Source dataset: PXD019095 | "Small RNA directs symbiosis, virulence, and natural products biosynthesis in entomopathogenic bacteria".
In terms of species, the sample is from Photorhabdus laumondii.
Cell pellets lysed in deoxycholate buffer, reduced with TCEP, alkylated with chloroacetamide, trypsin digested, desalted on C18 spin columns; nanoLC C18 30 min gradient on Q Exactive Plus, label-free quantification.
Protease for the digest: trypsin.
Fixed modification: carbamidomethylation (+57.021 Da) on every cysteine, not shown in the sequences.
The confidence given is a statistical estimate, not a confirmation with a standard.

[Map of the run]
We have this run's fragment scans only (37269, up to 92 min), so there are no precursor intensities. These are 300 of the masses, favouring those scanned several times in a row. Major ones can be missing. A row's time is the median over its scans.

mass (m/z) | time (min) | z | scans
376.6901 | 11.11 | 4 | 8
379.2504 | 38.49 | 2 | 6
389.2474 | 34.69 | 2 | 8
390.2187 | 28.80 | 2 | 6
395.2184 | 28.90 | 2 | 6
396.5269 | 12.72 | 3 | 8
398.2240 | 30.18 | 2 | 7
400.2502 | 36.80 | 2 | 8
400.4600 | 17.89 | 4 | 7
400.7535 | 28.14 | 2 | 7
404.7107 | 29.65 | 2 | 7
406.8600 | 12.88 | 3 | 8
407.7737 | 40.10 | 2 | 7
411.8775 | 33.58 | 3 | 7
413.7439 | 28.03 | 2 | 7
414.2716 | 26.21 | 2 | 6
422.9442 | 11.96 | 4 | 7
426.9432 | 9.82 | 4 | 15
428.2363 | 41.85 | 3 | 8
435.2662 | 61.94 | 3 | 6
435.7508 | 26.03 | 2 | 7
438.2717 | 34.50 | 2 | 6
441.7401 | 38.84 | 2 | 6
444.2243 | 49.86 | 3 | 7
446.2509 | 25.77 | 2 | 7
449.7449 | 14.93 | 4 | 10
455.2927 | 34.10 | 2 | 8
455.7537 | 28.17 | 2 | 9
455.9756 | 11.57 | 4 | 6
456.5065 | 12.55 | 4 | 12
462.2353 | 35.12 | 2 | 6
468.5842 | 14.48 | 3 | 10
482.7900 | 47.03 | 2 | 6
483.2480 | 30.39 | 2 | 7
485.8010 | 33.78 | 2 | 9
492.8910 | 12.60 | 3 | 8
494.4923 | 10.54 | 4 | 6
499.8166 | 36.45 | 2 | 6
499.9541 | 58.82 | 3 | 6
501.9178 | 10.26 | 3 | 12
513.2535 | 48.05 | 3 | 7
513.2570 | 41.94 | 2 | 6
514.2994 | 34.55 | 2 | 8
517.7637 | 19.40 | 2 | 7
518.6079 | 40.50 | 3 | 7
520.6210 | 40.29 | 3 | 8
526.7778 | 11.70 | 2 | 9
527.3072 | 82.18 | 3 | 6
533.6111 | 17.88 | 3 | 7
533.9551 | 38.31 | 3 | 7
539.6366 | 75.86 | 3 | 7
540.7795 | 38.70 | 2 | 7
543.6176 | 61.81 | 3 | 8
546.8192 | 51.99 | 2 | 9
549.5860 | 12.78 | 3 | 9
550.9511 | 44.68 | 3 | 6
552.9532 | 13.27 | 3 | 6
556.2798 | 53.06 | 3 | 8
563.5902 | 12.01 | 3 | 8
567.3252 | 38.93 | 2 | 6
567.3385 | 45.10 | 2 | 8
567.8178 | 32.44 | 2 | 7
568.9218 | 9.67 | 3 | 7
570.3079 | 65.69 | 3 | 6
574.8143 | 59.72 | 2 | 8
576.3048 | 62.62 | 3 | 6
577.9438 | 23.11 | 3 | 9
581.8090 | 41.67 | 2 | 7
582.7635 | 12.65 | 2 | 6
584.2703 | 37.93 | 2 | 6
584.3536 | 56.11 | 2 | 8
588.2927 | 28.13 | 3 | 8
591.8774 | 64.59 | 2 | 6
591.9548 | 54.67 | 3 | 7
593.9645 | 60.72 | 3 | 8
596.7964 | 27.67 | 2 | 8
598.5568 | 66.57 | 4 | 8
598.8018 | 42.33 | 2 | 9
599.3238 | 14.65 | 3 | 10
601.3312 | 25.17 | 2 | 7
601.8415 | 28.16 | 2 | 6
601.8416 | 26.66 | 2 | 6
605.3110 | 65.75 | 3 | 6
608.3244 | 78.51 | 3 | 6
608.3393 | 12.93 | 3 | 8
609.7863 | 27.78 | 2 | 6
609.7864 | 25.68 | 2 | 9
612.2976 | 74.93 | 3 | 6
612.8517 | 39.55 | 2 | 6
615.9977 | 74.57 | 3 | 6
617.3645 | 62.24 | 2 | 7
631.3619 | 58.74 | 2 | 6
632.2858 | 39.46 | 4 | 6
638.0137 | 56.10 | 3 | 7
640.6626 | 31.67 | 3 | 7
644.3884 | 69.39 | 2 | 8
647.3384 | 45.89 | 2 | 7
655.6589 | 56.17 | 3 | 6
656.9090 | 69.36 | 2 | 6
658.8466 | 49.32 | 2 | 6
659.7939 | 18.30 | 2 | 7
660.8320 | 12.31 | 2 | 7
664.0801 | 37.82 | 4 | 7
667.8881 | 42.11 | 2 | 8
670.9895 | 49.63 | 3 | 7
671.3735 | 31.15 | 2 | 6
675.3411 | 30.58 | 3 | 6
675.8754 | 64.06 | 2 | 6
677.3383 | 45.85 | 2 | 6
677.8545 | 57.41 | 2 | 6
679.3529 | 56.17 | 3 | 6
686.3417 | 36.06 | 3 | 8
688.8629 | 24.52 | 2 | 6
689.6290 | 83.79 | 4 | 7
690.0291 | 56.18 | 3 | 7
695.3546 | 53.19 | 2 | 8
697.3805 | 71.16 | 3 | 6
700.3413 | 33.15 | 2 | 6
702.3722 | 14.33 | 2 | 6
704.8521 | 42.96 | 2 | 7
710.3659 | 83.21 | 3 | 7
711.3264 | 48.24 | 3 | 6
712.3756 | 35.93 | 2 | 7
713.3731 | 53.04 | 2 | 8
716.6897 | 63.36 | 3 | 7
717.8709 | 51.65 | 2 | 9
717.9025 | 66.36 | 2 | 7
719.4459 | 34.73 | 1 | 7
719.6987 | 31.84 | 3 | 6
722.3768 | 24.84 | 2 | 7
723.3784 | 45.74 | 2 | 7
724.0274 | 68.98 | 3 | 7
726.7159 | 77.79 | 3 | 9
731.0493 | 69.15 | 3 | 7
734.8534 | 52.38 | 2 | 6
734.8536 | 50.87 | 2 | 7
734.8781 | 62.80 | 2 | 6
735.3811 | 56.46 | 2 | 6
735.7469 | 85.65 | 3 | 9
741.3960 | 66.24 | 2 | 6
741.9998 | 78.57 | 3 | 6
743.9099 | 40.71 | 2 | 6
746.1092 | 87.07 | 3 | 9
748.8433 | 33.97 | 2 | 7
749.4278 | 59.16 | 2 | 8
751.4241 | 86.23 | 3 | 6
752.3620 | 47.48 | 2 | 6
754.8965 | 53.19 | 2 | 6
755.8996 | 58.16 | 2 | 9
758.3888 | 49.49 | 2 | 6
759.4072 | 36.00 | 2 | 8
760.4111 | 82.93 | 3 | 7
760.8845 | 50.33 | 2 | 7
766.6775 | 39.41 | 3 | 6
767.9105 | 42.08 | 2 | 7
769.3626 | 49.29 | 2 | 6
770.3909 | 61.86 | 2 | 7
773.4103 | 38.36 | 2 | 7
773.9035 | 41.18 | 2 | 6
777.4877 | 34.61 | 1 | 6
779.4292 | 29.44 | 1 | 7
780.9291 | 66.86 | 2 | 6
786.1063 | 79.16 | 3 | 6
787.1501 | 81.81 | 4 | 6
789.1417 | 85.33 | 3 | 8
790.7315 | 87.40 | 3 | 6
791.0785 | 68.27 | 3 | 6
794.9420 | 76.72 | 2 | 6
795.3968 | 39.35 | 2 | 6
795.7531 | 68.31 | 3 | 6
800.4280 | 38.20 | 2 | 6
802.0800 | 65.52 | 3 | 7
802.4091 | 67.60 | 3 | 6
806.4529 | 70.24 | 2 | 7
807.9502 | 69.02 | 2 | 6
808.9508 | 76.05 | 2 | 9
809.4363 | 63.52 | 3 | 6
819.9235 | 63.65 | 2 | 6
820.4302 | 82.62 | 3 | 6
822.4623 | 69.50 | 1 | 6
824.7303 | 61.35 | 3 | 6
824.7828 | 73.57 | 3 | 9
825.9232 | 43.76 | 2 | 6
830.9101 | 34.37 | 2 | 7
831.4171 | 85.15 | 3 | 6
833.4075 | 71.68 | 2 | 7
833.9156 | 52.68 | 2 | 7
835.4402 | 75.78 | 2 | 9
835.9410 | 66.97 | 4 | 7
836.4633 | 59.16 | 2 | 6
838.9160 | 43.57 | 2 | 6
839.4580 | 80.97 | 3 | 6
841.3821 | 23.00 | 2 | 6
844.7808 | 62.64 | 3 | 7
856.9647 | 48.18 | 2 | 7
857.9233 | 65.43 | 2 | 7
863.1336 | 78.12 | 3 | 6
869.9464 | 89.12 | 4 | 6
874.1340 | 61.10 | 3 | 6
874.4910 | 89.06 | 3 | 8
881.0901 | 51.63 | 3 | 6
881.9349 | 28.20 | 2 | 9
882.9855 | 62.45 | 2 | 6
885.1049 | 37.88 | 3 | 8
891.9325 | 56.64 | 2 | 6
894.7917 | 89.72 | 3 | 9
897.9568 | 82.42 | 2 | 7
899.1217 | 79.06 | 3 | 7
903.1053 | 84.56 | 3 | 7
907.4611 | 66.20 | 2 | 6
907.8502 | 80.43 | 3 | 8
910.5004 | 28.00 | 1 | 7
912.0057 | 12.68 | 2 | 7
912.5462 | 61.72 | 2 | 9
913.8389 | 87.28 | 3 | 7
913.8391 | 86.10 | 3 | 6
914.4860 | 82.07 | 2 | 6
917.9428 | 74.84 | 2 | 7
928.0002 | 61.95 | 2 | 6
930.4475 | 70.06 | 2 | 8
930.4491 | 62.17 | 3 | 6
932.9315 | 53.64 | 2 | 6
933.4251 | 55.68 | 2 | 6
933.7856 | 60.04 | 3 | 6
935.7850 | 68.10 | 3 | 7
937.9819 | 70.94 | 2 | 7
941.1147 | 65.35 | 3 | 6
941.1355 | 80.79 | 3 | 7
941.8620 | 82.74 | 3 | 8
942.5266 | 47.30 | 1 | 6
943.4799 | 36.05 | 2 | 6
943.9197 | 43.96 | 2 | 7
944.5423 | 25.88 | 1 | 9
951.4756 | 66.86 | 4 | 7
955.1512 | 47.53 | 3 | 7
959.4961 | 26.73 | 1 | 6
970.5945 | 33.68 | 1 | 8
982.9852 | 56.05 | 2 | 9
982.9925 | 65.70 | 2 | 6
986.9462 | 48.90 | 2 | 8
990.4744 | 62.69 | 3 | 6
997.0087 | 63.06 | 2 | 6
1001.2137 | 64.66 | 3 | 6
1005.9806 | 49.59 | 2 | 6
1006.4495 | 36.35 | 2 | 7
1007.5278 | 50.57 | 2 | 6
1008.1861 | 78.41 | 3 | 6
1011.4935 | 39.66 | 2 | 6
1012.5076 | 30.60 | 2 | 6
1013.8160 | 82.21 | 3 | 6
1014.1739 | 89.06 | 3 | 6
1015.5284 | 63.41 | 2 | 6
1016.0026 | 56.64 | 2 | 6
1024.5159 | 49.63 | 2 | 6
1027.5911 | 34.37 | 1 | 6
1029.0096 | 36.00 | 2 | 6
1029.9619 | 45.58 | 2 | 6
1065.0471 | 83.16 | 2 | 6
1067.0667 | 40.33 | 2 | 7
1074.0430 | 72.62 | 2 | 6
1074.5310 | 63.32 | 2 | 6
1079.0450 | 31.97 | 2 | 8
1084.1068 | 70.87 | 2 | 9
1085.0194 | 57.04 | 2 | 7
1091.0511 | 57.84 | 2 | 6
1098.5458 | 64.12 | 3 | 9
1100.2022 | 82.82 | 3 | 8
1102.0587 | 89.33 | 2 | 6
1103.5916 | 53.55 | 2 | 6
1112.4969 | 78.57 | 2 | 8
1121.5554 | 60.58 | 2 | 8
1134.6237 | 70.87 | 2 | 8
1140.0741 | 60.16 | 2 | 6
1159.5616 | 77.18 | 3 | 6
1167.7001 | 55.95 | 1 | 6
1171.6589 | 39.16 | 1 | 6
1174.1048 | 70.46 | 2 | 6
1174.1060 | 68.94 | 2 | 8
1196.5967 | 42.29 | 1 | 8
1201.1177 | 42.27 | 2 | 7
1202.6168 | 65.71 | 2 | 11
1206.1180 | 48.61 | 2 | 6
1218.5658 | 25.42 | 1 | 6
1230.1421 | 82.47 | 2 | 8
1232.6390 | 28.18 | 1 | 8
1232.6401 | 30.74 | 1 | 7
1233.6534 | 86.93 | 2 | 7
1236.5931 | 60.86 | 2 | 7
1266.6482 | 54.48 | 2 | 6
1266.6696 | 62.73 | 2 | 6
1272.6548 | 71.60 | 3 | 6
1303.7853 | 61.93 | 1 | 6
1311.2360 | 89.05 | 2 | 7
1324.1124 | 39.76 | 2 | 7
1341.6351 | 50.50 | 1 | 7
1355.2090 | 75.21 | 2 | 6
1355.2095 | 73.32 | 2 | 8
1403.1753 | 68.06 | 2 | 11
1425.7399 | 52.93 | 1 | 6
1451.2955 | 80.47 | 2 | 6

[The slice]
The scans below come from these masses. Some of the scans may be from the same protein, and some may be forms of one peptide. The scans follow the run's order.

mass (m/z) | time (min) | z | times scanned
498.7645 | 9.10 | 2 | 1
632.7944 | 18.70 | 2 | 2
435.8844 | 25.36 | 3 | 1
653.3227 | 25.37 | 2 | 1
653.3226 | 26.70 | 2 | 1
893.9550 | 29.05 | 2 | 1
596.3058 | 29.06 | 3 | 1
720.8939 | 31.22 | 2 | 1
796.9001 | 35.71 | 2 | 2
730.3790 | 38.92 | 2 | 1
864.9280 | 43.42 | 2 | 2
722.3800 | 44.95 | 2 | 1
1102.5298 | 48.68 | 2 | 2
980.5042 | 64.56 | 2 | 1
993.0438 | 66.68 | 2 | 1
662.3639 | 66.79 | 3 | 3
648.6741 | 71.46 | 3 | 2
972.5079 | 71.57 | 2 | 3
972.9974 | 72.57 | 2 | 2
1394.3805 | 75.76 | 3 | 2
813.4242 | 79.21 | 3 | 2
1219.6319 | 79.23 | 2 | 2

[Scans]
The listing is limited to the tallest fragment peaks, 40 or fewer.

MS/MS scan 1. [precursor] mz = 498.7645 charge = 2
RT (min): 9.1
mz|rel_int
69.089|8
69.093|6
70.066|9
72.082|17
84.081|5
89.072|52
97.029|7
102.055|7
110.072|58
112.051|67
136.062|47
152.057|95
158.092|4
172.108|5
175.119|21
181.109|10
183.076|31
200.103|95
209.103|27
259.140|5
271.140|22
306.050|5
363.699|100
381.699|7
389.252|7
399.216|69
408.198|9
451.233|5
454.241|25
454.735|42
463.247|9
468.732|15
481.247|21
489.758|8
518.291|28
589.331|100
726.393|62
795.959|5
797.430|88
Assignments:
102.055 Imm-E
110.072 Imm-H
158.092 y1-17
172.108 a2
175.119 y1
181.109 int AH-28
183.076 b2-17
200.103 b2
209.103 int AH
259.140 y2-17
271.140 b3
363.699 y6^2
389.252 y3
399.216 y7^2
408.198 b4
451.233 int HAEI
454.241 y8-18^2
454.735 y8-17^2
463.247 y8^2
489.758 p-18^2
518.291 y4
589.331 y5
726.393 y6
797.430 y7
Peptide call: AQAHAEITR
Posterior probability: 99%
Could also be: nothing close

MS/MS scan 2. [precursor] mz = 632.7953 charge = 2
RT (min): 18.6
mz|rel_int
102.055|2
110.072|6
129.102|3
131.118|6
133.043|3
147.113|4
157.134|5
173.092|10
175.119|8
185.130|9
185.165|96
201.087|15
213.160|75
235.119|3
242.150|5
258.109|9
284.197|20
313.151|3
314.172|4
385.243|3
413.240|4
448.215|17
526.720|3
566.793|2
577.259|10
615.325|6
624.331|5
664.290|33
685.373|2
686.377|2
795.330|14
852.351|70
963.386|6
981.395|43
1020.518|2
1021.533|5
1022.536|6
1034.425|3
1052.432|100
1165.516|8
Assignments:
102.055 Imm-E
157.134 int LA-28
173.092 int AE-28
175.119 y1
185.130 int LA
185.165 a2
201.087 int AE
213.160 b2
258.109 int AEG
284.197 b3
314.172 int LAE
385.243 a4
413.240 b4
448.215 y4
526.720 y10^2
577.259 y5
664.290 y6
795.330 y7
852.351 y8
963.386 y9-18
981.395 y9
1034.425 y10-18
1052.432 y10
1165.516 y11
Peptide call: VLAEGMSEGSER
Posterior probability: 99%
Could also be: nothing close

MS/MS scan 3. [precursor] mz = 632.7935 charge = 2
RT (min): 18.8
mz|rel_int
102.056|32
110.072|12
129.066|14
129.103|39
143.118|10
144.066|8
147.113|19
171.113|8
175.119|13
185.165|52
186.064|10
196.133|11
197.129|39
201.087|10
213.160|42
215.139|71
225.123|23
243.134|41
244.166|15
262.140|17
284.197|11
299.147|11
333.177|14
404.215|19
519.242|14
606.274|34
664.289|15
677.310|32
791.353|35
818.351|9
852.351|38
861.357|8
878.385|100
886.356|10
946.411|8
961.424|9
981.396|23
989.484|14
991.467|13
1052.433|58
The same precursor as scan 2 and at about the same time. Recurring here: that scan's b2, b3, y1, y6, y8, y9 and y10.
Assignments:
102.056 Imm-E
175.119 y1
185.165 a2
213.160 b2
284.197 b3
664.289 y6
852.351 y8
961.424 b10
981.396 y9
1052.433 y10
Peptide call: VLAEGMSEGSER
Posterior probability: 99%
Could also be: nothing close

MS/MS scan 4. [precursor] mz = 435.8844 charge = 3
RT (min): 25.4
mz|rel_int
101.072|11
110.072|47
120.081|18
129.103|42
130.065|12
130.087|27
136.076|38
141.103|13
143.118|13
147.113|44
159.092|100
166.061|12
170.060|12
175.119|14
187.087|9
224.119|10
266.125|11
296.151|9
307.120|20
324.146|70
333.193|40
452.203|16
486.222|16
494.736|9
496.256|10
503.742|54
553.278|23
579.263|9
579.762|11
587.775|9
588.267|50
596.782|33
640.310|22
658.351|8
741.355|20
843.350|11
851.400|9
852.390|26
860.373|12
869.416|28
Assignments:
101.072 Imm-Q
110.072 Imm-H
129.103 y1-18
130.087 y1-17
136.076 Imm-Y
147.113 y1
159.092 Imm-W
266.125 int HQ
296.151 int WH-28
324.146 int WH
333.193 y2
452.203 int WHQ
494.736 y8-18^2
496.256 y3
503.742 y8^2
553.278 y4
587.775 y9-18^2
588.267 y9-17^2
596.782 y9^2
640.310 y5
741.355 y6
851.400 y7-18
852.390 y7-17
869.416 y7
Peptide call: IWHQTSGYWK
Posterior probability: 99%
Could also be: nothing close

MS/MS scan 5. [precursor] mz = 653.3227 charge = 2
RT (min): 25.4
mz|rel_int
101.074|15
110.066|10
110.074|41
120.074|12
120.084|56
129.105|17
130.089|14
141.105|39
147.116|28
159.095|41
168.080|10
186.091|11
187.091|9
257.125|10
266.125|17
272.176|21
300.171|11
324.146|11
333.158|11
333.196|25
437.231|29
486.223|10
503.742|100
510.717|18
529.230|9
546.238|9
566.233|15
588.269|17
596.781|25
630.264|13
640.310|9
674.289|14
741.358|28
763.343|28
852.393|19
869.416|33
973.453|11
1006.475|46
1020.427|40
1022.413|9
The same neutral mass as scan 4, at another charge and at about the same time. Recurring here: that scan's y2, y5, y6, y7, y8^2 and y9^2.
Assignments:
101.074 Imm-Q
129.105 y1-18
266.125 int HQ
272.176 a2
300.171 b2
324.146 int WH
333.196 y2
437.231 b3
503.742 y8^2
588.269 y9-17^2
596.781 y9^2
640.310 y5
741.358 y6
852.393 y7-17
869.416 y7
973.453 b8
1006.475 y8
Peptide call: IWHQTSGYWK
Posterior probability: 99%
Could also be: nothing close

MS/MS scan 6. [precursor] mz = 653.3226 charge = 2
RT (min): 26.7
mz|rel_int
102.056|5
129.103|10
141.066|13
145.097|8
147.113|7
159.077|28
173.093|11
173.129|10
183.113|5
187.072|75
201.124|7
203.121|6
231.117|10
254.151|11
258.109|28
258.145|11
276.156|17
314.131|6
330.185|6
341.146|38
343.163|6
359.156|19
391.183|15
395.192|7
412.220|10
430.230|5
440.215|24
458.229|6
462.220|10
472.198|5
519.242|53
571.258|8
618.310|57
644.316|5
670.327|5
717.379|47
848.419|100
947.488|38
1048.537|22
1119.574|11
Assignments:
102.056 Imm-E
129.103 y1-18
145.097 int AT-28
147.113 y1
159.077 a2
173.093 int AT
173.129 int TV-28
183.113 int TV-18
187.072 b2
201.124 int TV
203.121 int VM-28
231.117 int VM
258.109 b3
258.145 y2-18
276.156 y2
330.185 int VMV
341.146 b4-18
343.163 int VGAD
359.156 b4
391.183 y3
430.230 a5
440.215 b5-18
458.229 b5
462.220 y4
519.242 y5
571.258 b6-18
618.310 y6
644.316 p-18^2
670.327 b7-18
717.379 y7
848.419 y8
947.488 y9
1048.537 y10
1119.574 y11
Peptide call: GEATVMVVGADEK
Posterior probability: 99%
Could also be: nothing close

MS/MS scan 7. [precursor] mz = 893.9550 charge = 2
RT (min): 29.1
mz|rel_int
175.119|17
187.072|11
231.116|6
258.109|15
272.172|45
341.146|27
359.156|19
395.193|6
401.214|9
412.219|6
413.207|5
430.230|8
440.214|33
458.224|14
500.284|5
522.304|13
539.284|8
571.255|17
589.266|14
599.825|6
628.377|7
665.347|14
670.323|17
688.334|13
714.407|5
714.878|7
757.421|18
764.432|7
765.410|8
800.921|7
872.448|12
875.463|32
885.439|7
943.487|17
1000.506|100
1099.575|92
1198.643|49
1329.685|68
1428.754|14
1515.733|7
Against scan 6, the neutral mass is about 481.26 Da heavier. Recurring here: scan 6's b2, b3, b4 and b5. Shifted by that mass: that scan's y1 to 628.377 (y5 here), y2 to 757.421 (y6 here), y3 to 872.448 (y7 here), y4 to 943.487 (y8 here), y5 to 1000.506 (y9 here).
Assignments:
175.119 y1
187.072 b2
231.116 int VM
258.109 b3
272.172 y2
341.146 b4-18
359.156 b4
401.214 y3
430.230 a5
440.214 b5-18
458.224 b5
500.284 y4
571.255 b6-18
589.266 b6
599.825 y11^2
628.377 y5
665.347 y12^2
670.323 b7-18
688.334 b7
714.878 y13^2
757.421 y6
765.410 y14^2
800.921 y15^2
872.448 y7
885.439 p-17^2
943.487 y8
1000.506 y9
1099.575 y10
1198.643 y11
1329.685 y12
1428.754 y13
1515.733 b15
Peptide call: GEATVMVVGADEKVEPR
Posterior probability: 99%
Could also be: nothing close

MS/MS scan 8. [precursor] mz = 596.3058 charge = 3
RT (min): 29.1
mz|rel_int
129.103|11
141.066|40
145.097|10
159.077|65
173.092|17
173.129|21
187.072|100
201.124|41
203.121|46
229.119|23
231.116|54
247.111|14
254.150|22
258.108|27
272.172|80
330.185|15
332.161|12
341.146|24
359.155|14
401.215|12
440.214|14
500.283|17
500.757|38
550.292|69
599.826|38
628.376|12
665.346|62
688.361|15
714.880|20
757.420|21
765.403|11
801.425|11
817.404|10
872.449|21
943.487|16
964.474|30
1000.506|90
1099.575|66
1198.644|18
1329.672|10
Same neutral mass as scan 7, in a different charge state and at about the same time. The peaks in common include scan 7's y8, y9, y10, y11, y11^2, y12^2, y13^2 and y14^2.
Assignments:
145.097 int AT-28
159.077 a2
173.092 int AT
173.129 int TV-28
187.072 b2
201.124 int TV
203.121 int VM-28
229.119 int VE
231.116 int VM
258.108 b3
272.172 y2
330.185 int VMV
332.161 int TVM
341.146 b4-18
359.155 b4
401.215 y3
440.214 b5-18
500.283 y4
500.757 y9^2
550.292 y10^2
599.826 y11^2
628.376 y5
665.346 y12^2
714.880 y13^2
757.420 y6
765.403 y14^2
872.449 y7
943.487 y8
1000.506 y9
1099.575 y10
1198.644 y11
Peptide call: GEATVMVVGADEKVEPR
Posterior probability: 99%
Could also be: nothing close

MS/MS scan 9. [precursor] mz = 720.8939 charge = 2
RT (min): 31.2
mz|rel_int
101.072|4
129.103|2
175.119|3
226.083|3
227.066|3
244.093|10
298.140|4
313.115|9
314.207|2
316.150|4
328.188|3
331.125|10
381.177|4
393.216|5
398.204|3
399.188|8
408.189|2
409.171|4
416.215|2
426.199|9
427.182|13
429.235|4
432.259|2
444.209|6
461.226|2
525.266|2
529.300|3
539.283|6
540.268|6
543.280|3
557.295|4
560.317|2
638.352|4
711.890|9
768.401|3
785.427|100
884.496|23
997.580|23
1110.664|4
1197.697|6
Assignments:
101.072 a1
175.119 y1
226.083 b2-18
227.066 b2-17
244.093 b2
298.140 int DSI-18
313.115 b3-18
314.207 int SIL
316.150 int DSI
331.125 b3
393.216 y7^2
416.215 a4
426.199 b4-18
427.182 b4-17
429.235 int DSIL
432.259 y4
444.209 b4
529.300 a5
539.283 b5-18
540.268 b5-17
557.295 b5
560.317 y5
638.352 b6-18
711.890 p-18^2
768.401 y7-17
785.427 y7
884.496 y8
997.580 y9
1110.664 y10
1197.697 y11
Peptide call: QDSILVPQQGVTR
Posterior probability: 99%
Could also be: nothing close

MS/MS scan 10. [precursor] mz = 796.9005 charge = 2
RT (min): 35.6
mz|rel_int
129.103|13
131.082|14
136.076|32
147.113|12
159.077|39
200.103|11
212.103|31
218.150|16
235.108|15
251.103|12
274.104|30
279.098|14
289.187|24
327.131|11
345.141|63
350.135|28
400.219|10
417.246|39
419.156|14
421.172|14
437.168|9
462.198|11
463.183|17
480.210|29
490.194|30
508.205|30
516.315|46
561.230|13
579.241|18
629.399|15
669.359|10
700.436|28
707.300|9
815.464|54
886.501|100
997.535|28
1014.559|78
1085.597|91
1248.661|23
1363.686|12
Assignments:
129.103 y1-18
131.082 a2
136.076 Imm-Y
147.113 y1
159.077 b2
200.103 int AQ
212.103 b3-18
218.150 y2
235.108 int YA
251.103 int DY-28
274.104 int SAD
279.098 int DY
289.187 y3
327.131 b4-18
345.141 b4
350.135 int ADY
400.219 y4-17
417.246 y4
421.172 int ADYA
437.168 int SADY
480.210 a5
490.194 b5-18
508.205 b5
516.315 y5
561.230 b6-18
579.241 b6
629.399 y6
700.436 y7
707.300 b7
815.464 y8
886.501 y9
997.535 y10-17
1014.559 y10
1085.597 y11
1248.661 y12
1363.686 y13
Peptide call: ASADYAQADAIVQAAK
Posterior probability: 99%
Could also be: nothing close

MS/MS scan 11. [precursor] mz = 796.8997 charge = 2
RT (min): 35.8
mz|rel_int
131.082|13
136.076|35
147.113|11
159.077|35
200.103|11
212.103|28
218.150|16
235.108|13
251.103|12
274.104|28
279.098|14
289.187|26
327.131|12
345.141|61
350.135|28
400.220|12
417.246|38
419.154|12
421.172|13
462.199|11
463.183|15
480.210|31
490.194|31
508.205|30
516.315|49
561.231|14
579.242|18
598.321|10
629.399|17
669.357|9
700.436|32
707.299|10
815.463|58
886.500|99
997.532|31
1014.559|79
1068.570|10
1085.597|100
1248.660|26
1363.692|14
The same precursor as scan 10 and at about the same time. Recurring here: scan 10's y6, y7, y8, y9, y10, y11, y12 and y13.
Assignments:
131.082 a2
136.076 Imm-Y
147.113 y1
159.077 b2
200.103 int AQ
212.103 b3-18
218.150 y2
235.108 int YA
251.103 int DY-28
274.104 int SAD
279.098 int DY
289.187 y3
327.131 b4-18
345.141 b4
350.135 int ADY
400.220 y4-17
417.246 y4
421.172 int ADYA
480.210 a5
490.194 b5-18
508.205 b5
516.315 y5
561.231 b6-18
579.242 b6
629.399 y6
700.436 y7
707.299 b7
815.463 y8
886.500 y9
997.532 y10-17
1014.559 y10
1068.570 y11-17
1085.597 y11
1248.660 y12
1363.692 y13
Peptide call: ASADYAQADAIVQAAK
Posterior probability: 99%
Could also be: nothing close

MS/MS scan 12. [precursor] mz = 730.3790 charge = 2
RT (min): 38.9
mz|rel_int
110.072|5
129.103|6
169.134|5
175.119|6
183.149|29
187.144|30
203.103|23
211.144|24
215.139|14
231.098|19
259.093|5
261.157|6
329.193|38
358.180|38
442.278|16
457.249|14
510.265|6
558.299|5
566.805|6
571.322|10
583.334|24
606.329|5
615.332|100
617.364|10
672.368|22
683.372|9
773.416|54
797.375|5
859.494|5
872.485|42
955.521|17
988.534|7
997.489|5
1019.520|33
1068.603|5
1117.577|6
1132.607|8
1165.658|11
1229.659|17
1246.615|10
Assignments:
175.119 y1
183.149 int PL-28
203.103 a2
211.144 int PL
231.098 b2
329.193 y3
358.180 int PLM[+15.9949]
442.278 y4
457.249 int PLM[+15.9949]V
510.265 y9^2
558.299 y10-17^2
566.805 y10^2
571.322 y5
583.334 y11-64^2
606.329 y11-18^2
615.332 y11^2
672.368 y6
773.416 y7
872.485 y8
955.521 y9-64
1019.520 y9
1068.603 y10-64
1132.607 y10
1165.658 y11-64
1229.659 y11
Peptide call: TEPLM[+15.9949]VTTELPGR
Posterior probability: 99%
Could also be: nothing close
Probable co-eluting peptide: TLEEEEIAATINK, 2+, precursor 730.88. Ions: b2 215.139, y2 261.157, y6 617.364, y8 859.494, y9 988.534, y10 1117.577, y11 1246.615

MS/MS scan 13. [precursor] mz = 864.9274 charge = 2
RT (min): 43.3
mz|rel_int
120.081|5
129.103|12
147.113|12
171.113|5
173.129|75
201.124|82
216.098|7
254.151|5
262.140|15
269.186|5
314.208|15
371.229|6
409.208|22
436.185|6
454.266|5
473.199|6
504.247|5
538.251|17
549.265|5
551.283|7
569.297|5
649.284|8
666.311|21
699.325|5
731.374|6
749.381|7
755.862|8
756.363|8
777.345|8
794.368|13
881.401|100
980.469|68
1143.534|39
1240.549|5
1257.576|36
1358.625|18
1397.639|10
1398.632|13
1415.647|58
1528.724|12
Assignments:
120.081 Imm-F
129.103 y1-18
147.113 y1
171.113 int LG
173.129 a2
201.124 b2
216.098 int TN
262.140 y2
314.208 b3
371.229 b4
409.208 y3
436.185 int GTNY
454.266 b5-18
473.199 int SQQE
538.251 y4
569.297 b6-17
649.284 y5-17
666.311 y5
699.325 y12-18^2
731.374 b7-18
749.381 b7
755.862 y13-18^2
756.363 y13-18^2 iso1
777.345 y6-17
794.368 y6
881.401 y7
980.469 y8
1143.534 y9
1240.549 y10-17
1257.576 y10
1358.625 y11
1397.639 y12-18
1398.632 y12-18 iso1
1415.647 y12
1528.724 y13
Peptide call: SLLGTNYVSQQEFDK
Posterior probability: 99%
Could also be: nothing close

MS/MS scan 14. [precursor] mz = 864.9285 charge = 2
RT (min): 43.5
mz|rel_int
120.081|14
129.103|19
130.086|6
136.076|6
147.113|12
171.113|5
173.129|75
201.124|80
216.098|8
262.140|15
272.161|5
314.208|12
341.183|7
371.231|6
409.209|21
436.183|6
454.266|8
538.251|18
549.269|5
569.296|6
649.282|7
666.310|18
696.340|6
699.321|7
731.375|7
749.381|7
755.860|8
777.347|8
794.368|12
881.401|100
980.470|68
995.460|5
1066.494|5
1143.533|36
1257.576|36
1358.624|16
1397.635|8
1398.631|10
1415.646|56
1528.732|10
Same precursor as scan 13 and at about the same time. Recurring here: that scan's y6, y7, y8, y9, y10, y11, y12 and y13.
Assignments:
120.081 Imm-F
129.103 y1-18
130.086 y1-17
136.076 Imm-Y
147.113 y1
171.113 int LG
173.129 a2
201.124 b2
216.098 int TN
262.140 y2
272.161 int LGT
314.208 b3
371.231 b4
409.209 y3
436.183 int GTNY
454.266 b5-18
538.251 y4
569.296 b6-17
649.282 y5-17
666.310 y5
699.321 y12-18^2
731.375 b7-18
749.381 b7
755.860 y13-18^2
777.347 y6-17
794.368 y6
881.401 y7
980.470 y8
1143.533 y9
1257.576 y10
1358.624 y11
1397.635 y12-18
1398.631 y12-17
1415.646 y12
1528.732 y13
Peptide call: SLLGTNYVSQQEFDK
Posterior probability: 99%
Could also be: nothing close

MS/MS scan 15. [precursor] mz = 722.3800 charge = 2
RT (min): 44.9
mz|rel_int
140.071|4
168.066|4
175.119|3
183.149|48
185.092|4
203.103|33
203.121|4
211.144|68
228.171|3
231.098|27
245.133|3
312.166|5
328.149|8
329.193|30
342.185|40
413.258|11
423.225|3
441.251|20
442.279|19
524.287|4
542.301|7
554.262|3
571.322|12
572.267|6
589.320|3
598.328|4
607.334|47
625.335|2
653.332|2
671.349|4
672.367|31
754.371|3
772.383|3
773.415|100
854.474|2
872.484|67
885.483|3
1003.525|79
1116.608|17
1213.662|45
Relative to scan 12, this peptide measures about 16.00 Da lighter. Shared peaks include that scan's b2, y1, y3, y4, y5, y6, y7 and y8. Moved by the same mass, divided by the ion's charge: that scan's y9 to 1003.525, y10 to 1116.608, y11 to 1213.662, y11^2 to 607.334.
Assignments:
175.119 y1
183.149 int PL-28
203.103 a2
211.144 int PL
231.098 b2
245.133 int LM
312.166 y3-17
328.149 b3
329.193 y3
342.185 int PLM
423.225 b4-18
441.251 int PLMV
442.279 y4
542.301 int PLMVT
554.262 b5-18
571.322 y5
598.328 y11-18^2
607.334 y11^2
653.332 b6-18
671.349 b6
672.367 y6
773.415 y7
854.474 y8-18
872.484 y8
1003.525 y9
1116.608 y10
1213.662 y11
Peptide call: TEPLMVTTELPGR
Posterior probability: 99%
Could also be: nothing close

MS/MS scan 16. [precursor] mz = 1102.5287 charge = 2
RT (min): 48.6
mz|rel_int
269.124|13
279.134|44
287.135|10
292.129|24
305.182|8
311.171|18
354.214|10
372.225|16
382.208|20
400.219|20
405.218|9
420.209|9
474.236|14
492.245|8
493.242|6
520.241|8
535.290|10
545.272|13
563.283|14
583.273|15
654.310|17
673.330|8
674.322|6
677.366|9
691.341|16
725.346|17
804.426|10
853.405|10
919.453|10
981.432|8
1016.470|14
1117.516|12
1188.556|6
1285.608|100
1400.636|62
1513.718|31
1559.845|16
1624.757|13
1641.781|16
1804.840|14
Assignments:
269.124 b4-18
287.135 b4
292.129 int YQ
305.182 y3
372.225 a5
382.208 b5-18
400.219 b5
405.218 int LYQ
420.209 y4
492.245 int SLYQ
520.241 int YQID
535.290 a6
545.272 b6-18
563.283 b6
583.273 y5
654.310 y6
673.330 b7-18
691.341 b7
725.346 y7
804.426 b8
853.405 y8
919.453 b9
1117.516 y10
1285.608 y12
1400.636 y13
1513.718 y14
1624.757 y15-17
1641.781 y15
1804.840 y16
Peptide call: AGASLYQIDPATYQAAYDSAK
Posterior probability: 99%
Could also be: nothing close

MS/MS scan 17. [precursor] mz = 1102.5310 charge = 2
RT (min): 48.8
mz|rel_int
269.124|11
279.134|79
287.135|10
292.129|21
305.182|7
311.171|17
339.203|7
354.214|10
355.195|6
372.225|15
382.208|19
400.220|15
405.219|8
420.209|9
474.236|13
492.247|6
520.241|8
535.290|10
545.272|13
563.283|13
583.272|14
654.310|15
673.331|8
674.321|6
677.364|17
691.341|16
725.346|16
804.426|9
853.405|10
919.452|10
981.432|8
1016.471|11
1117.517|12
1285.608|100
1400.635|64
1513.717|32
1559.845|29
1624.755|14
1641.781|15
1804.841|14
The same precursor as scan 16 and at about the same time. Shared peaks include that scan's y7, y8, y10, y12, y13, y14, y15 and y16.
Assignments:
269.124 b4-18
287.135 b4
292.129 int YQ
305.182 y3
372.225 a5
382.208 b5-18
400.220 b5
405.219 int LYQ
420.209 y4
492.247 int SLYQ
520.241 int YQID
535.290 a6
545.272 b6-18
563.283 b6
583.272 y5
654.310 y6
673.331 b7-18
674.321 b7-17
691.341 b7
725.346 y7
804.426 b8
853.405 y8
919.452 b9
1117.517 y10
1285.608 y12
1400.635 y13
1513.717 y14
1624.755 y15-17
1641.781 y15
1804.841 y16
Peptide call: AGASLYQIDPATYQAAYDSAK
Posterior probability: 99%
Could also be: nothing close

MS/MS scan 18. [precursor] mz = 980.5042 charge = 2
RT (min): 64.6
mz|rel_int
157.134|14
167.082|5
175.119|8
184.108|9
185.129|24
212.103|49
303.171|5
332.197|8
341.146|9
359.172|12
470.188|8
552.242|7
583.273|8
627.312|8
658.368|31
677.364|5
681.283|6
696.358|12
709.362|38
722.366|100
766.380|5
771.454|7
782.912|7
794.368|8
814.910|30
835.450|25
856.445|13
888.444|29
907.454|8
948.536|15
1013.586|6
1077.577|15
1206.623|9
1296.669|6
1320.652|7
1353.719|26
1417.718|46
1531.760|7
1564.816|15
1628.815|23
Assignments:
157.134 a2
175.119 y1
184.108 int PN-28
185.129 b2
212.103 int PN
332.197 b3
341.146 int PNE
359.172 int FPN
470.188 int PNEE
552.242 int PNPNE
583.273 int PNEEL
658.368 y6-64
677.364 y12-64^2
681.283 int PNPNEE
696.358 int PNEELL
709.362 y12^2
722.366 y6
766.380 y13^2
771.454 y7-64
782.912 y14-64^2
814.910 y14^2
835.450 y7
856.445 y15-64^2
888.444 y15^2
948.536 y8
1013.586 y9-64
1077.577 y9
1206.623 y10
1320.652 y11
1353.719 y12-64
1417.718 y12
1531.760 y13
1564.816 y14-64
1628.815 y14
Peptide call: AIFPNPNEELLPGM[+15.9949]FVR
Posterior probability: 98%
Could also be: nothing close

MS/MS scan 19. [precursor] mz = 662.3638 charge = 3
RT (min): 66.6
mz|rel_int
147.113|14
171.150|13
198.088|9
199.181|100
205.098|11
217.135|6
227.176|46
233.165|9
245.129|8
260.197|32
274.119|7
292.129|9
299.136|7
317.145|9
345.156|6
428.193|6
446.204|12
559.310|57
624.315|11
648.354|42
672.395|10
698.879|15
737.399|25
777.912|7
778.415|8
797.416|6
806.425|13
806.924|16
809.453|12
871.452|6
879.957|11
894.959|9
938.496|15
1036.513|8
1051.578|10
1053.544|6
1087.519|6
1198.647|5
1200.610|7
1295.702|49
Assignments:
147.113 y1
199.181 a2
205.098 int FG
217.135 int PF-28
227.176 b2
245.129 int PF
260.197 y2
274.119 int FGS-18
292.129 int FGS
317.145 int GSAT
559.310 y5
624.315 int PFIEH
648.354 y11^2
672.395 y6
698.879 y12^2
737.399 int PFIEHI
777.912 y14^2
778.415 y14^2 iso1
797.416 y15-18^2
806.425 y15^2
806.924 y15^2 iso1
809.453 y7
871.452 y16-17^2
879.957 y16^2
938.496 y8
1051.578 y9
1198.647 y10
1295.702 y11
Peptide call: LLFGSATPFIEHIPSDLK
Posterior probability: 99%
Could also be: nothing close

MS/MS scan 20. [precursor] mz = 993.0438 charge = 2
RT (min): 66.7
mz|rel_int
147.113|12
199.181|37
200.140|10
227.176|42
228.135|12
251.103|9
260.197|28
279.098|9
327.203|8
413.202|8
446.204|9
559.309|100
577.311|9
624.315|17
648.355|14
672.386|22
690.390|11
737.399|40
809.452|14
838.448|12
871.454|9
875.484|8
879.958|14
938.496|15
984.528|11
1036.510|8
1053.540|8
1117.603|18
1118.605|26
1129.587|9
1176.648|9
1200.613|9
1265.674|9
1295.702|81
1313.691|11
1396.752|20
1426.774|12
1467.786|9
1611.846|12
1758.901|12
The same neutral mass as scan 19, in a different charge state and at about the same time. Recurring here: that scan's y1, y2, y5, y7, y8, y11, y11^2 and y16^2.
Assignments:
147.113 y1
199.181 a2
227.176 b2
260.197 y2
413.202 int IPSD
559.309 y5
624.315 int PFIEH
648.355 y11^2
737.399 int PFIEHI
809.452 y7
879.958 y16^2
938.496 y8
984.528 p-17^2
1295.702 y11
1313.691 b12
1396.752 y12
1426.774 b13
1467.786 y13
1611.846 y15
1758.901 y16
Peptide call: LLFGSATPFIEHIPSDLK
Posterior probability: 99%
Could also be: nothing close

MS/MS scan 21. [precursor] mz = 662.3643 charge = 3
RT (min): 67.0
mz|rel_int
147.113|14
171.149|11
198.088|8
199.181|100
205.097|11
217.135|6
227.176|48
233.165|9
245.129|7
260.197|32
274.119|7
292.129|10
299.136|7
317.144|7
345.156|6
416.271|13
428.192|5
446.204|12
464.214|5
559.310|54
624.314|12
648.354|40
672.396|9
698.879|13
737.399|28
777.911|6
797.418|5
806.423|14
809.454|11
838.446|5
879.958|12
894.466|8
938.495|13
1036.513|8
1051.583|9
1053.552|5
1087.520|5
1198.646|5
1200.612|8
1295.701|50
The same precursor as scan 19 and at about the same time. Shared peaks include that scan's y9, y10, y11, y11^2, y12^2, y14^2, y15^2 and y16^2.
Assignments:
147.113 y1
199.181 a2
205.097 int FG
217.135 int PF-28
227.176 b2
245.129 int PF
260.197 y2
274.119 int FGS-18
292.129 int FGS
317.144 int GSAT
559.310 y5
624.314 int PFIEH
648.354 y11^2
672.396 y6
698.879 y12^2
737.399 int PFIEHI
777.911 y14^2
797.418 y15-18^2
806.423 y15^2
809.454 y7
879.958 y16^2
938.495 y8
1051.583 y9
1198.646 y10
1295.701 y11
Peptide call: LLFGSATPFIEHIPSDLK
Posterior probability: 99%
Could also be: nothing close

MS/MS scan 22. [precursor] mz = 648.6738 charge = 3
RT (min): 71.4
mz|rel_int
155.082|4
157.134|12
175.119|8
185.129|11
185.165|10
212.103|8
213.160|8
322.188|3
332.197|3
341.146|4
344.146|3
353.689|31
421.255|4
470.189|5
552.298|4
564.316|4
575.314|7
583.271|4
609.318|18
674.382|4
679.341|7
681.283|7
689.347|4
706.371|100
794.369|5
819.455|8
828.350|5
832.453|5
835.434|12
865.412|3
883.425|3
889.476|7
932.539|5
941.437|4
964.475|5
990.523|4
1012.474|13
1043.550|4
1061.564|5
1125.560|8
Relative to scan 18, the neutral mass is about 15.99 Da lighter. Shared peaks include that scan's b2, b3 and y1. Shifted by that mass: scan 18's y6 to 706.371, y7 to 819.455, y8 to 932.539.
Assignments:
155.082 int PG
157.134 a2
175.119 y1
185.129 b2
212.103 int PN
332.197 b3
341.146 int PNE
353.689 y6^2
421.255 y3
470.189 int PNEE
552.298 y4
583.271 int PNEEL
609.318 y5
681.283 int PNPNEE
689.347 y6-17
706.371 y6
819.455 y7
883.425 b8
932.539 y8
1012.474 b9
1125.560 b10
Peptide call: AIFPNPNEELLPGMFVR
Posterior probability: 99%
Could also be: nothing close

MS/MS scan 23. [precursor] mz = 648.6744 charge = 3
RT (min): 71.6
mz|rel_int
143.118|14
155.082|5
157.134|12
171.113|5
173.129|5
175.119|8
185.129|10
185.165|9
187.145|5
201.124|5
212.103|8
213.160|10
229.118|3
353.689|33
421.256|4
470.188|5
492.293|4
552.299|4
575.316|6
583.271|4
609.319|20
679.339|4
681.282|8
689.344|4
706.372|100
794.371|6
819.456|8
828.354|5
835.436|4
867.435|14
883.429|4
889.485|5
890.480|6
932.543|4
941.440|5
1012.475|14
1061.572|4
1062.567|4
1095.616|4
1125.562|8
Same precursor as scan 22 and at about the same time. Recurring here: scan 22's y1, y3, y4, y5, y6, y6^2, y7 and y8.
Assignments:
155.082 int PG
157.134 a2
175.119 y1
185.129 b2
212.103 int PN
353.689 y6^2
421.256 y3
470.188 int PNEE
552.299 y4
583.271 int PNEEL
609.319 y5
681.282 int PNPNEE
689.344 y6-17
706.372 y6
819.456 y7
883.429 b8
932.543 y8
1012.475 b9
1125.562 b10
Peptide call: AIFPNPNEELLPGMFVR
Posterior probability: 99%
Could also be: nothing close

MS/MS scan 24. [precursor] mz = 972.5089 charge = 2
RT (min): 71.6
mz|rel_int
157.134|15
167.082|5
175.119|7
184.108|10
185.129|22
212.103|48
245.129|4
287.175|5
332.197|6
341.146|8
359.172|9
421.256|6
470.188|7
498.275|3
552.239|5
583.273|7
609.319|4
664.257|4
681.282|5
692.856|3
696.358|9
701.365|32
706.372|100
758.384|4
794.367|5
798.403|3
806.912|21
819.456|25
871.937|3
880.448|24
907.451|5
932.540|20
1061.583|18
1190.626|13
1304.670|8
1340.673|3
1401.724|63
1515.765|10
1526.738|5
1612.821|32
Same neutral mass as scan 23, in a different charge state and at about the same time. The peaks in common include that scan's b2, y1, y3, y5, y6, y7 and y8.
Assignments:
157.134 a2
175.119 y1
184.108 int PN-28
185.129 b2
212.103 int PN
245.129 int FP
332.197 b3
341.146 int PNE
359.172 int FPN
421.256 y3
470.188 int PNEE
552.239 int PNPNE
583.273 int PNEEL
609.319 y5
681.282 int PNPNEE
692.856 y12-17^2
696.358 int PNEELL
701.365 y12^2
706.372 y6
758.384 y13^2
798.403 y14-17^2
806.912 y14^2
819.456 y7
871.937 y15-17^2
880.448 y15^2
932.540 y8
1061.583 y9
1190.626 y10
1304.670 y11
1401.724 y12
1515.765 y13
1612.821 y14
Peptide call: AIFPNPNEELLPGMFVR
Posterior probability: 99%
Could also be: nothing close

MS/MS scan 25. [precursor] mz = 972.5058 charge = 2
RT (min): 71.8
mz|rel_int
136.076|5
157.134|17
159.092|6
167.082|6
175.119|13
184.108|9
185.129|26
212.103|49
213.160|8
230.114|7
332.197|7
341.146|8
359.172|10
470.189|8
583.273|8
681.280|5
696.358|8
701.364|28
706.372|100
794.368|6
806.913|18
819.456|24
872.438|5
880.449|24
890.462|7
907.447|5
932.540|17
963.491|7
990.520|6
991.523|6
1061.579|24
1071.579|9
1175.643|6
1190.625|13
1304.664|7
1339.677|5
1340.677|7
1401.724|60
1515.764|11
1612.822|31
Same neutral mass as scan 22, in a different charge state and at about the same time. The peaks in common include that scan's b2, b3, y1, y6, y7 and y8.
Assignments:
157.134 a2
175.119 y1
184.108 int PN-28
185.129 b2
212.103 int PN
332.197 b3
341.146 int PNE
359.172 int FPN
470.189 int PNEE
583.273 int PNEEL
681.280 int PNPNEE
696.358 int PNEELL
701.364 y12^2
706.372 y6
806.913 y14^2
819.456 y7
880.449 y15^2
932.540 y8
1061.579 y9
1190.625 y10
1304.664 y11
1401.724 y12
1515.764 y13
1612.822 y14
Peptide call: AIFPNPNEELLPGMFVR
Posterior probability: 99%
Could also be: nothing close

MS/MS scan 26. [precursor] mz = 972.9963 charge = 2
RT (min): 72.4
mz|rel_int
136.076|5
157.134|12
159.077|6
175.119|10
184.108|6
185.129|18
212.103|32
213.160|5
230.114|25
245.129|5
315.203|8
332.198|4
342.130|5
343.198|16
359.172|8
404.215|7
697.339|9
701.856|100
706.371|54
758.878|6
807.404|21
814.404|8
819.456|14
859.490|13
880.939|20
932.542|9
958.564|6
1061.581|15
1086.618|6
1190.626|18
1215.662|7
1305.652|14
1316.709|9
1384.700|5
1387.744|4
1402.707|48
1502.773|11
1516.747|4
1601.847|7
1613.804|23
Against scan 24, this peptide measures about 0.97 Da heavier. Shared peaks include that scan's b2, b3, y1, y6, y7, y8, y9 and y10. Shifted by that mass, divided by the ion's charge: that scan's y11 to 1305.652, y12 to 1402.707, y12^2 to 701.856, y13 to 1516.747, y13^2 to 758.878.
Assignments:
157.134 a2
175.119 y1
184.108 int PN-28
185.129 b2
212.103 int PN
245.129 int FP
332.198 b3
342.130 int PN[+0.9840]E
359.172 int FPN
697.339 int PN[+0.9840]EELL
701.856 y12^2
706.371 y6
758.878 y13^2
807.404 y14^2
819.456 y7
880.939 y15^2
932.542 y8
1061.581 y9
1190.626 y10
1305.652 y11
1384.700 y12-18
1402.707 y12
1516.747 y13
1613.804 y14
Peptide call: AIFPNPN[+0.9840]EELLPGMFVR
Posterior probability: 99%
Could also be: nothing close

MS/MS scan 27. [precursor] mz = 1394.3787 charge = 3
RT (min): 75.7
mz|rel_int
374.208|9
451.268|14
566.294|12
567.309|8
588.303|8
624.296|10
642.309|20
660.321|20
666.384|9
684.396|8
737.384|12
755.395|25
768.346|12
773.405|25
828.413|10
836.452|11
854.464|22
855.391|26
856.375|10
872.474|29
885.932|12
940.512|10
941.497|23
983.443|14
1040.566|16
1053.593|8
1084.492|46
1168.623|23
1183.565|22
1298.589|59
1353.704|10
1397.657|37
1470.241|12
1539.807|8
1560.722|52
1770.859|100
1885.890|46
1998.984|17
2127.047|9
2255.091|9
Assignments:
374.208 int PIY
451.268 y3
566.294 y4
588.303 int PIYVD
642.309 b7-18
660.321 b7
755.395 b8-18
773.405 b8
854.464 b9-18
855.391 y7
872.474 b9
885.932 y15^2
941.497 b10-18
983.443 y8
1040.566 b11-18
1084.492 y9
1183.565 y10
1298.589 y11
1397.657 y12
1560.722 y13
1770.859 y15
1885.890 y16
1998.984 y17
2127.047 y18
2255.091 y19
Peptide call: STITEGALVSVGQPTALTTVQQLDPIYVDVTQSSDDYLR
Posterior probability: 90%
Could also be: nothing close

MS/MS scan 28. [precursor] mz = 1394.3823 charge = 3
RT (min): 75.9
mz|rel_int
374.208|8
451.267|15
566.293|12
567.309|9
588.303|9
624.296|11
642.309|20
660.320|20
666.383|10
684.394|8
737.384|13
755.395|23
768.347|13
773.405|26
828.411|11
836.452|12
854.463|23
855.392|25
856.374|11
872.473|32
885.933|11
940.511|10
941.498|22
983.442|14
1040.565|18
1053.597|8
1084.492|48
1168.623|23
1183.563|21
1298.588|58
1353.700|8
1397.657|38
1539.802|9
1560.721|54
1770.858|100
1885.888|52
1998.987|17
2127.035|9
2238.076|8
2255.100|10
The same precursor as scan 27 and at about the same time. The peaks in common include that scan's y12, y13, y15, y15^2, y16, y17, y18 and y19.
Assignments:
374.208 int PIY
451.267 y3
566.293 y4
588.303 int PIYVD
642.309 b7-18
660.320 b7
755.395 b8-18
768.347 y6
773.405 b8
854.463 b9-18
855.392 y7
872.473 b9
885.933 y15^2
941.498 b10-18
983.442 y8
1040.565 b11-18
1084.492 y9
1183.563 y10
1298.588 y11
1397.657 y12
1560.721 y13
1770.858 y15
1885.888 y16
1998.987 y17
2127.035 y18
2238.076 y19-17
2255.100 y19
Peptide call: STITEGALVSVGQPTALTTVQQLDPIYVDVTQSSDDYLR
Posterior probability: 90%
Could also be: nothing close

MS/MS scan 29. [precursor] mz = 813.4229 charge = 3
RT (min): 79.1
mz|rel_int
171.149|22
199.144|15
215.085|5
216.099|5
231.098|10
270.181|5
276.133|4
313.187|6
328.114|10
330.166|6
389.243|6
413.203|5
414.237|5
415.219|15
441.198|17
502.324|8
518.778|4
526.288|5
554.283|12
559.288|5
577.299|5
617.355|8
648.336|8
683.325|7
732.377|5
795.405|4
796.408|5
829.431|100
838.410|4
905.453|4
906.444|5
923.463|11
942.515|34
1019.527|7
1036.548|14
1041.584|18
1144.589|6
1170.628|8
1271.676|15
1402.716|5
Assignments:
171.149 a2
199.144 b2
216.099 int NT
231.098 int TE
276.133 int FQ
313.187 b3
328.114 int PDD
330.166 int TEV
389.243 y3
414.237 b4
415.219 y7^2
441.198 int LPDD
502.324 y4
554.283 int PDDLI
559.288 b5-18
577.299 b5
617.355 y5
648.336 b6
683.325 int PDDLIE
732.377 y6
795.405 b7
829.431 y7
905.453 b8-18
906.444 b8-17
923.463 b8
942.515 y8
1019.527 b9-17
1036.548 b9
1041.584 y9
1170.628 y10
1271.676 y11
1402.716 y12
Peptide call: VVNTYAFQLMTEVLPDDLIEK
Posterior probability: 99%
Could also be: nothing close

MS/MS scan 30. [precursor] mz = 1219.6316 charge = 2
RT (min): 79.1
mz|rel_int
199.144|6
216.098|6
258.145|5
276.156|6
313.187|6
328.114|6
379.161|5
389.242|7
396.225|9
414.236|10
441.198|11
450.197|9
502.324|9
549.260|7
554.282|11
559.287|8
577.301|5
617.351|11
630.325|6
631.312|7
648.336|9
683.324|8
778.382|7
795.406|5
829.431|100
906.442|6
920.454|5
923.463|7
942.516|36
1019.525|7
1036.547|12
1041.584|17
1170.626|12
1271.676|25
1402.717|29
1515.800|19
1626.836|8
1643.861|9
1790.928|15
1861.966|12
The same neutral mass as scan 29, at another charge and at about the same time. Recurring here: scan 29's y4, y5, y7, y8, y9, y10, y11 and y12.
Assignments:
199.144 b2
216.098 int NT
258.145 y2-18
276.156 y2
313.187 b3
328.114 int PDD
379.161 int NTY
389.242 y3
396.225 b4-18
414.236 b4
441.198 int LPDD
450.197 int NTYA
502.324 y4
554.282 int PDDLI
559.287 b5-18
577.301 b5
617.351 y5
630.325 b6-18
631.312 b6-17
648.336 b6
683.324 int PDDLIE
778.382 b7-17
795.406 b7
829.431 y7
906.442 b8-17
923.463 b8
942.516 y8
1019.525 b9-17
1036.547 b9
1041.584 y9
1170.626 y10
1271.676 y11
1402.717 y12
1515.800 y13
1626.836 y14-17
1643.861 y14
1790.928 y15
1861.966 y16
Peptide call: VVNTYAFQLMTEVLPDDLIEK
Posterior probability: 99%
Could also be: nothing close

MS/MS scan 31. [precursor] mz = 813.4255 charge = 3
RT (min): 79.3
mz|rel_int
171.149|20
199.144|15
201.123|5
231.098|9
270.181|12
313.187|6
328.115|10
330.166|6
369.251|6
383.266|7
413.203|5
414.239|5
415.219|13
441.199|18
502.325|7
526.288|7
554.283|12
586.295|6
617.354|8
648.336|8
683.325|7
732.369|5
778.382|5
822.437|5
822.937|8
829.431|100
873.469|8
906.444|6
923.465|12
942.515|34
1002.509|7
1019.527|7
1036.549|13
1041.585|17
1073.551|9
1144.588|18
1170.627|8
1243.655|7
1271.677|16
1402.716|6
The same neutral mass as scan 30, in a different charge state and at about the same time. Recurring here: scan 30's y4, y5, y7, y8, y9, y10, y11 and y12.
Assignments:
171.149 a2
199.144 b2
231.098 int TE
313.187 b3
328.115 int PDD
330.166 int TEV
414.239 b4
415.219 y7^2
441.199 int LPDD
502.325 y4
554.283 int PDDLI
617.354 y5
648.336 b6
683.325 int PDDLIE
778.382 b7-17
822.437 y14^2
822.937 y14^2 iso1
829.431 y7
906.444 b8-17
923.465 b8
942.515 y8
1019.527 b9-17
1036.549 b9
1041.585 y9
1170.627 y10
1271.677 y11
1402.716 y12
Peptide call: VVNTYAFQLMTEVLPDDLIEK
Posterior probability: 99%
Could also be: nothing close

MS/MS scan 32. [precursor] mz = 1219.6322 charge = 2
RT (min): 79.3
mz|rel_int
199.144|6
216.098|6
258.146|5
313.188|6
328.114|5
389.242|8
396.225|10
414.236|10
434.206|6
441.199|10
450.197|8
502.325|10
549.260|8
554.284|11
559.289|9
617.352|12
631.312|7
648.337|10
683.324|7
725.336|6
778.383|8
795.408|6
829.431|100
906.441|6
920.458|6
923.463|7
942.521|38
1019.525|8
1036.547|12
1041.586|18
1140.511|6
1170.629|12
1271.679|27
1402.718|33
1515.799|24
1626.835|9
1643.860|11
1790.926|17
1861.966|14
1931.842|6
The same precursor as scan 30 and at about the same time. Shared peaks include scan 30's y9, y10, y11, y12, y13, y14, y15 and y16.
Assignments:
199.144 b2
216.098 int NT
258.146 y2-18
313.188 b3
328.114 int PDD
389.242 y3
396.225 b4-18
414.236 b4
441.199 int LPDD
450.197 int NTYA
502.325 y4
554.284 int PDDLI
559.289 b5-18
617.352 y5
631.312 b6-17
648.337 b6
683.324 int PDDLIE
778.383 b7-17
795.408 b7
829.431 y7
906.441 b8-17
923.463 b8
942.521 y8
1019.525 b9-17
1036.547 b9
1041.586 y9
1170.629 y10
1271.679 y11
1402.718 y12
1515.799 y13
1626.835 y14-17
1643.860 y14
1790.926 y15
1861.966 y16
Peptide call: VVNTYAFQLMTEVLPDDLIEK
Posterior probability: 99%
Could also be: nothing close

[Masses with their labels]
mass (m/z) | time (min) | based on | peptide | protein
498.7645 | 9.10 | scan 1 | AQAHAEITR | Efflux RND transporter periplasmic adaptor subunit (A0A6L9JMP3)
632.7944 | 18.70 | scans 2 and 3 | VLAEGMSEGSER | FAD-dependent oxidoreductase (A0A6L9JLU4)
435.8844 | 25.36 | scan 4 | IWHQTSGYWK | FAD-dependent oxidoreductase (A0A6L9JLU4)
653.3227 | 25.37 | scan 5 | IWHQTSGYWK | FAD-dependent oxidoreductase (A0A6L9JLU4)
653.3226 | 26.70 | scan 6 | GEATVMVVGADEK | Efflux RND transporter periplasmic adaptor subunit (A0A6L9JMP3)
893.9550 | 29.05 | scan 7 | GEATVMVVGADEKVEPR | Efflux RND transporter periplasmic adaptor subunit (A0A6L9JMP3)
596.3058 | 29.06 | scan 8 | GEATVMVVGADEKVEPR | Efflux RND transporter periplasmic adaptor subunit (A0A6L9JMP3)
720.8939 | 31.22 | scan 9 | QDSILVPQQGVTR | Efflux RND transporter periplasmic adaptor subunit (A0A6L9JMP3)
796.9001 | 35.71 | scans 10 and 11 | ASADYAQADAIVQAAK | Efflux RND transporter periplasmic adaptor subunit (A0A6L9JMP3)
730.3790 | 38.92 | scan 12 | TEPLM[+15.9949]VTTELPGR | Efflux RND transporter periplasmic adaptor subunit (A0A6L9JMP3)
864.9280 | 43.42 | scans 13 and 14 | SLLGTNYVSQQEFDK | Efflux RND transporter periplasmic adaptor subunit (A0A6L9JMP3)
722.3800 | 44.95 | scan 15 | TEPLMVTTELPGR | Efflux RND transporter periplasmic adaptor subunit (A0A6L9JMP3)
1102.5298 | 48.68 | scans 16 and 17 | AGASLYQIDPATYQAAYDSAK | Efflux RND transporter periplasmic adaptor subunit (A0A6L9JMP3)
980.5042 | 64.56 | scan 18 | AIFPNPNEELLPGM[+15.9949]FVR | Efflux RND transporter periplasmic adaptor subunit (A0A6L9JMP3)
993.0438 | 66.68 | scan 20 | LLFGSATPFIEHIPSDLK | FAD-dependent oxidoreductase (A0A6L9JLU4)
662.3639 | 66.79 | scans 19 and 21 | LLFGSATPFIEHIPSDLK | FAD-dependent oxidoreductase (A0A6L9JLU4)
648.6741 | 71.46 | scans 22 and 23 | AIFPNPNEELLPGMFVR | Efflux RND transporter periplasmic adaptor subunit (A0A6L9JMP3)
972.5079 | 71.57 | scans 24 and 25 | AIFPNPNEELLPGMFVR | Efflux RND transporter periplasmic adaptor subunit (A0A6L9JMP3)
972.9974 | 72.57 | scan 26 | AIFPNPN[+0.9840]EELLPGMFVR | Efflux RND transporter periplasmic adaptor subunit (A0A6L9JMP3)
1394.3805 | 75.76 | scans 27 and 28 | STITEGALVSVGQPTALTTVQQLDPIYVDVTQSSDDYLR | Efflux RND transporter periplasmic adaptor subunit (A0A6L9JMP3)
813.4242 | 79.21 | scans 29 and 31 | VVNTYAFQLMTEVLPDDLIEK | FAD-dependent oxidoreductase (A0A6L9JLU4)
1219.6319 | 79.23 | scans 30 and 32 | VVNTYAFQLMTEVLPDDLIEK | FAD-dependent oxidoreductase (A0A6L9JLU4)

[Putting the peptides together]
- Scans 1, 6, 7, 8, 9, 10, 11, 12, 13, 14, 15, 16, 17, 18, 22, 23, 24, 25, 26, 27 and 28: 10 peptides of Efflux RND transporter periplasmic adaptor subunit (GPY51_11165, A0A6L9JMP3). These scans cover residues 49-61, 91-111, 117-125, 133-163, 189-227, 280-296, 305-317 and 321-337 of its 397 residues.
- Scans 2, 3, 4, 5, 19, 20, 21, 29, 30, 31 and 32: 4 peptides of FAD-dependent oxidoreductase (GPY51_15600, A0A6L9JLU4). These scans cover residues 254-274, 300-317, 383-394 and 422-431 of its 434 residues.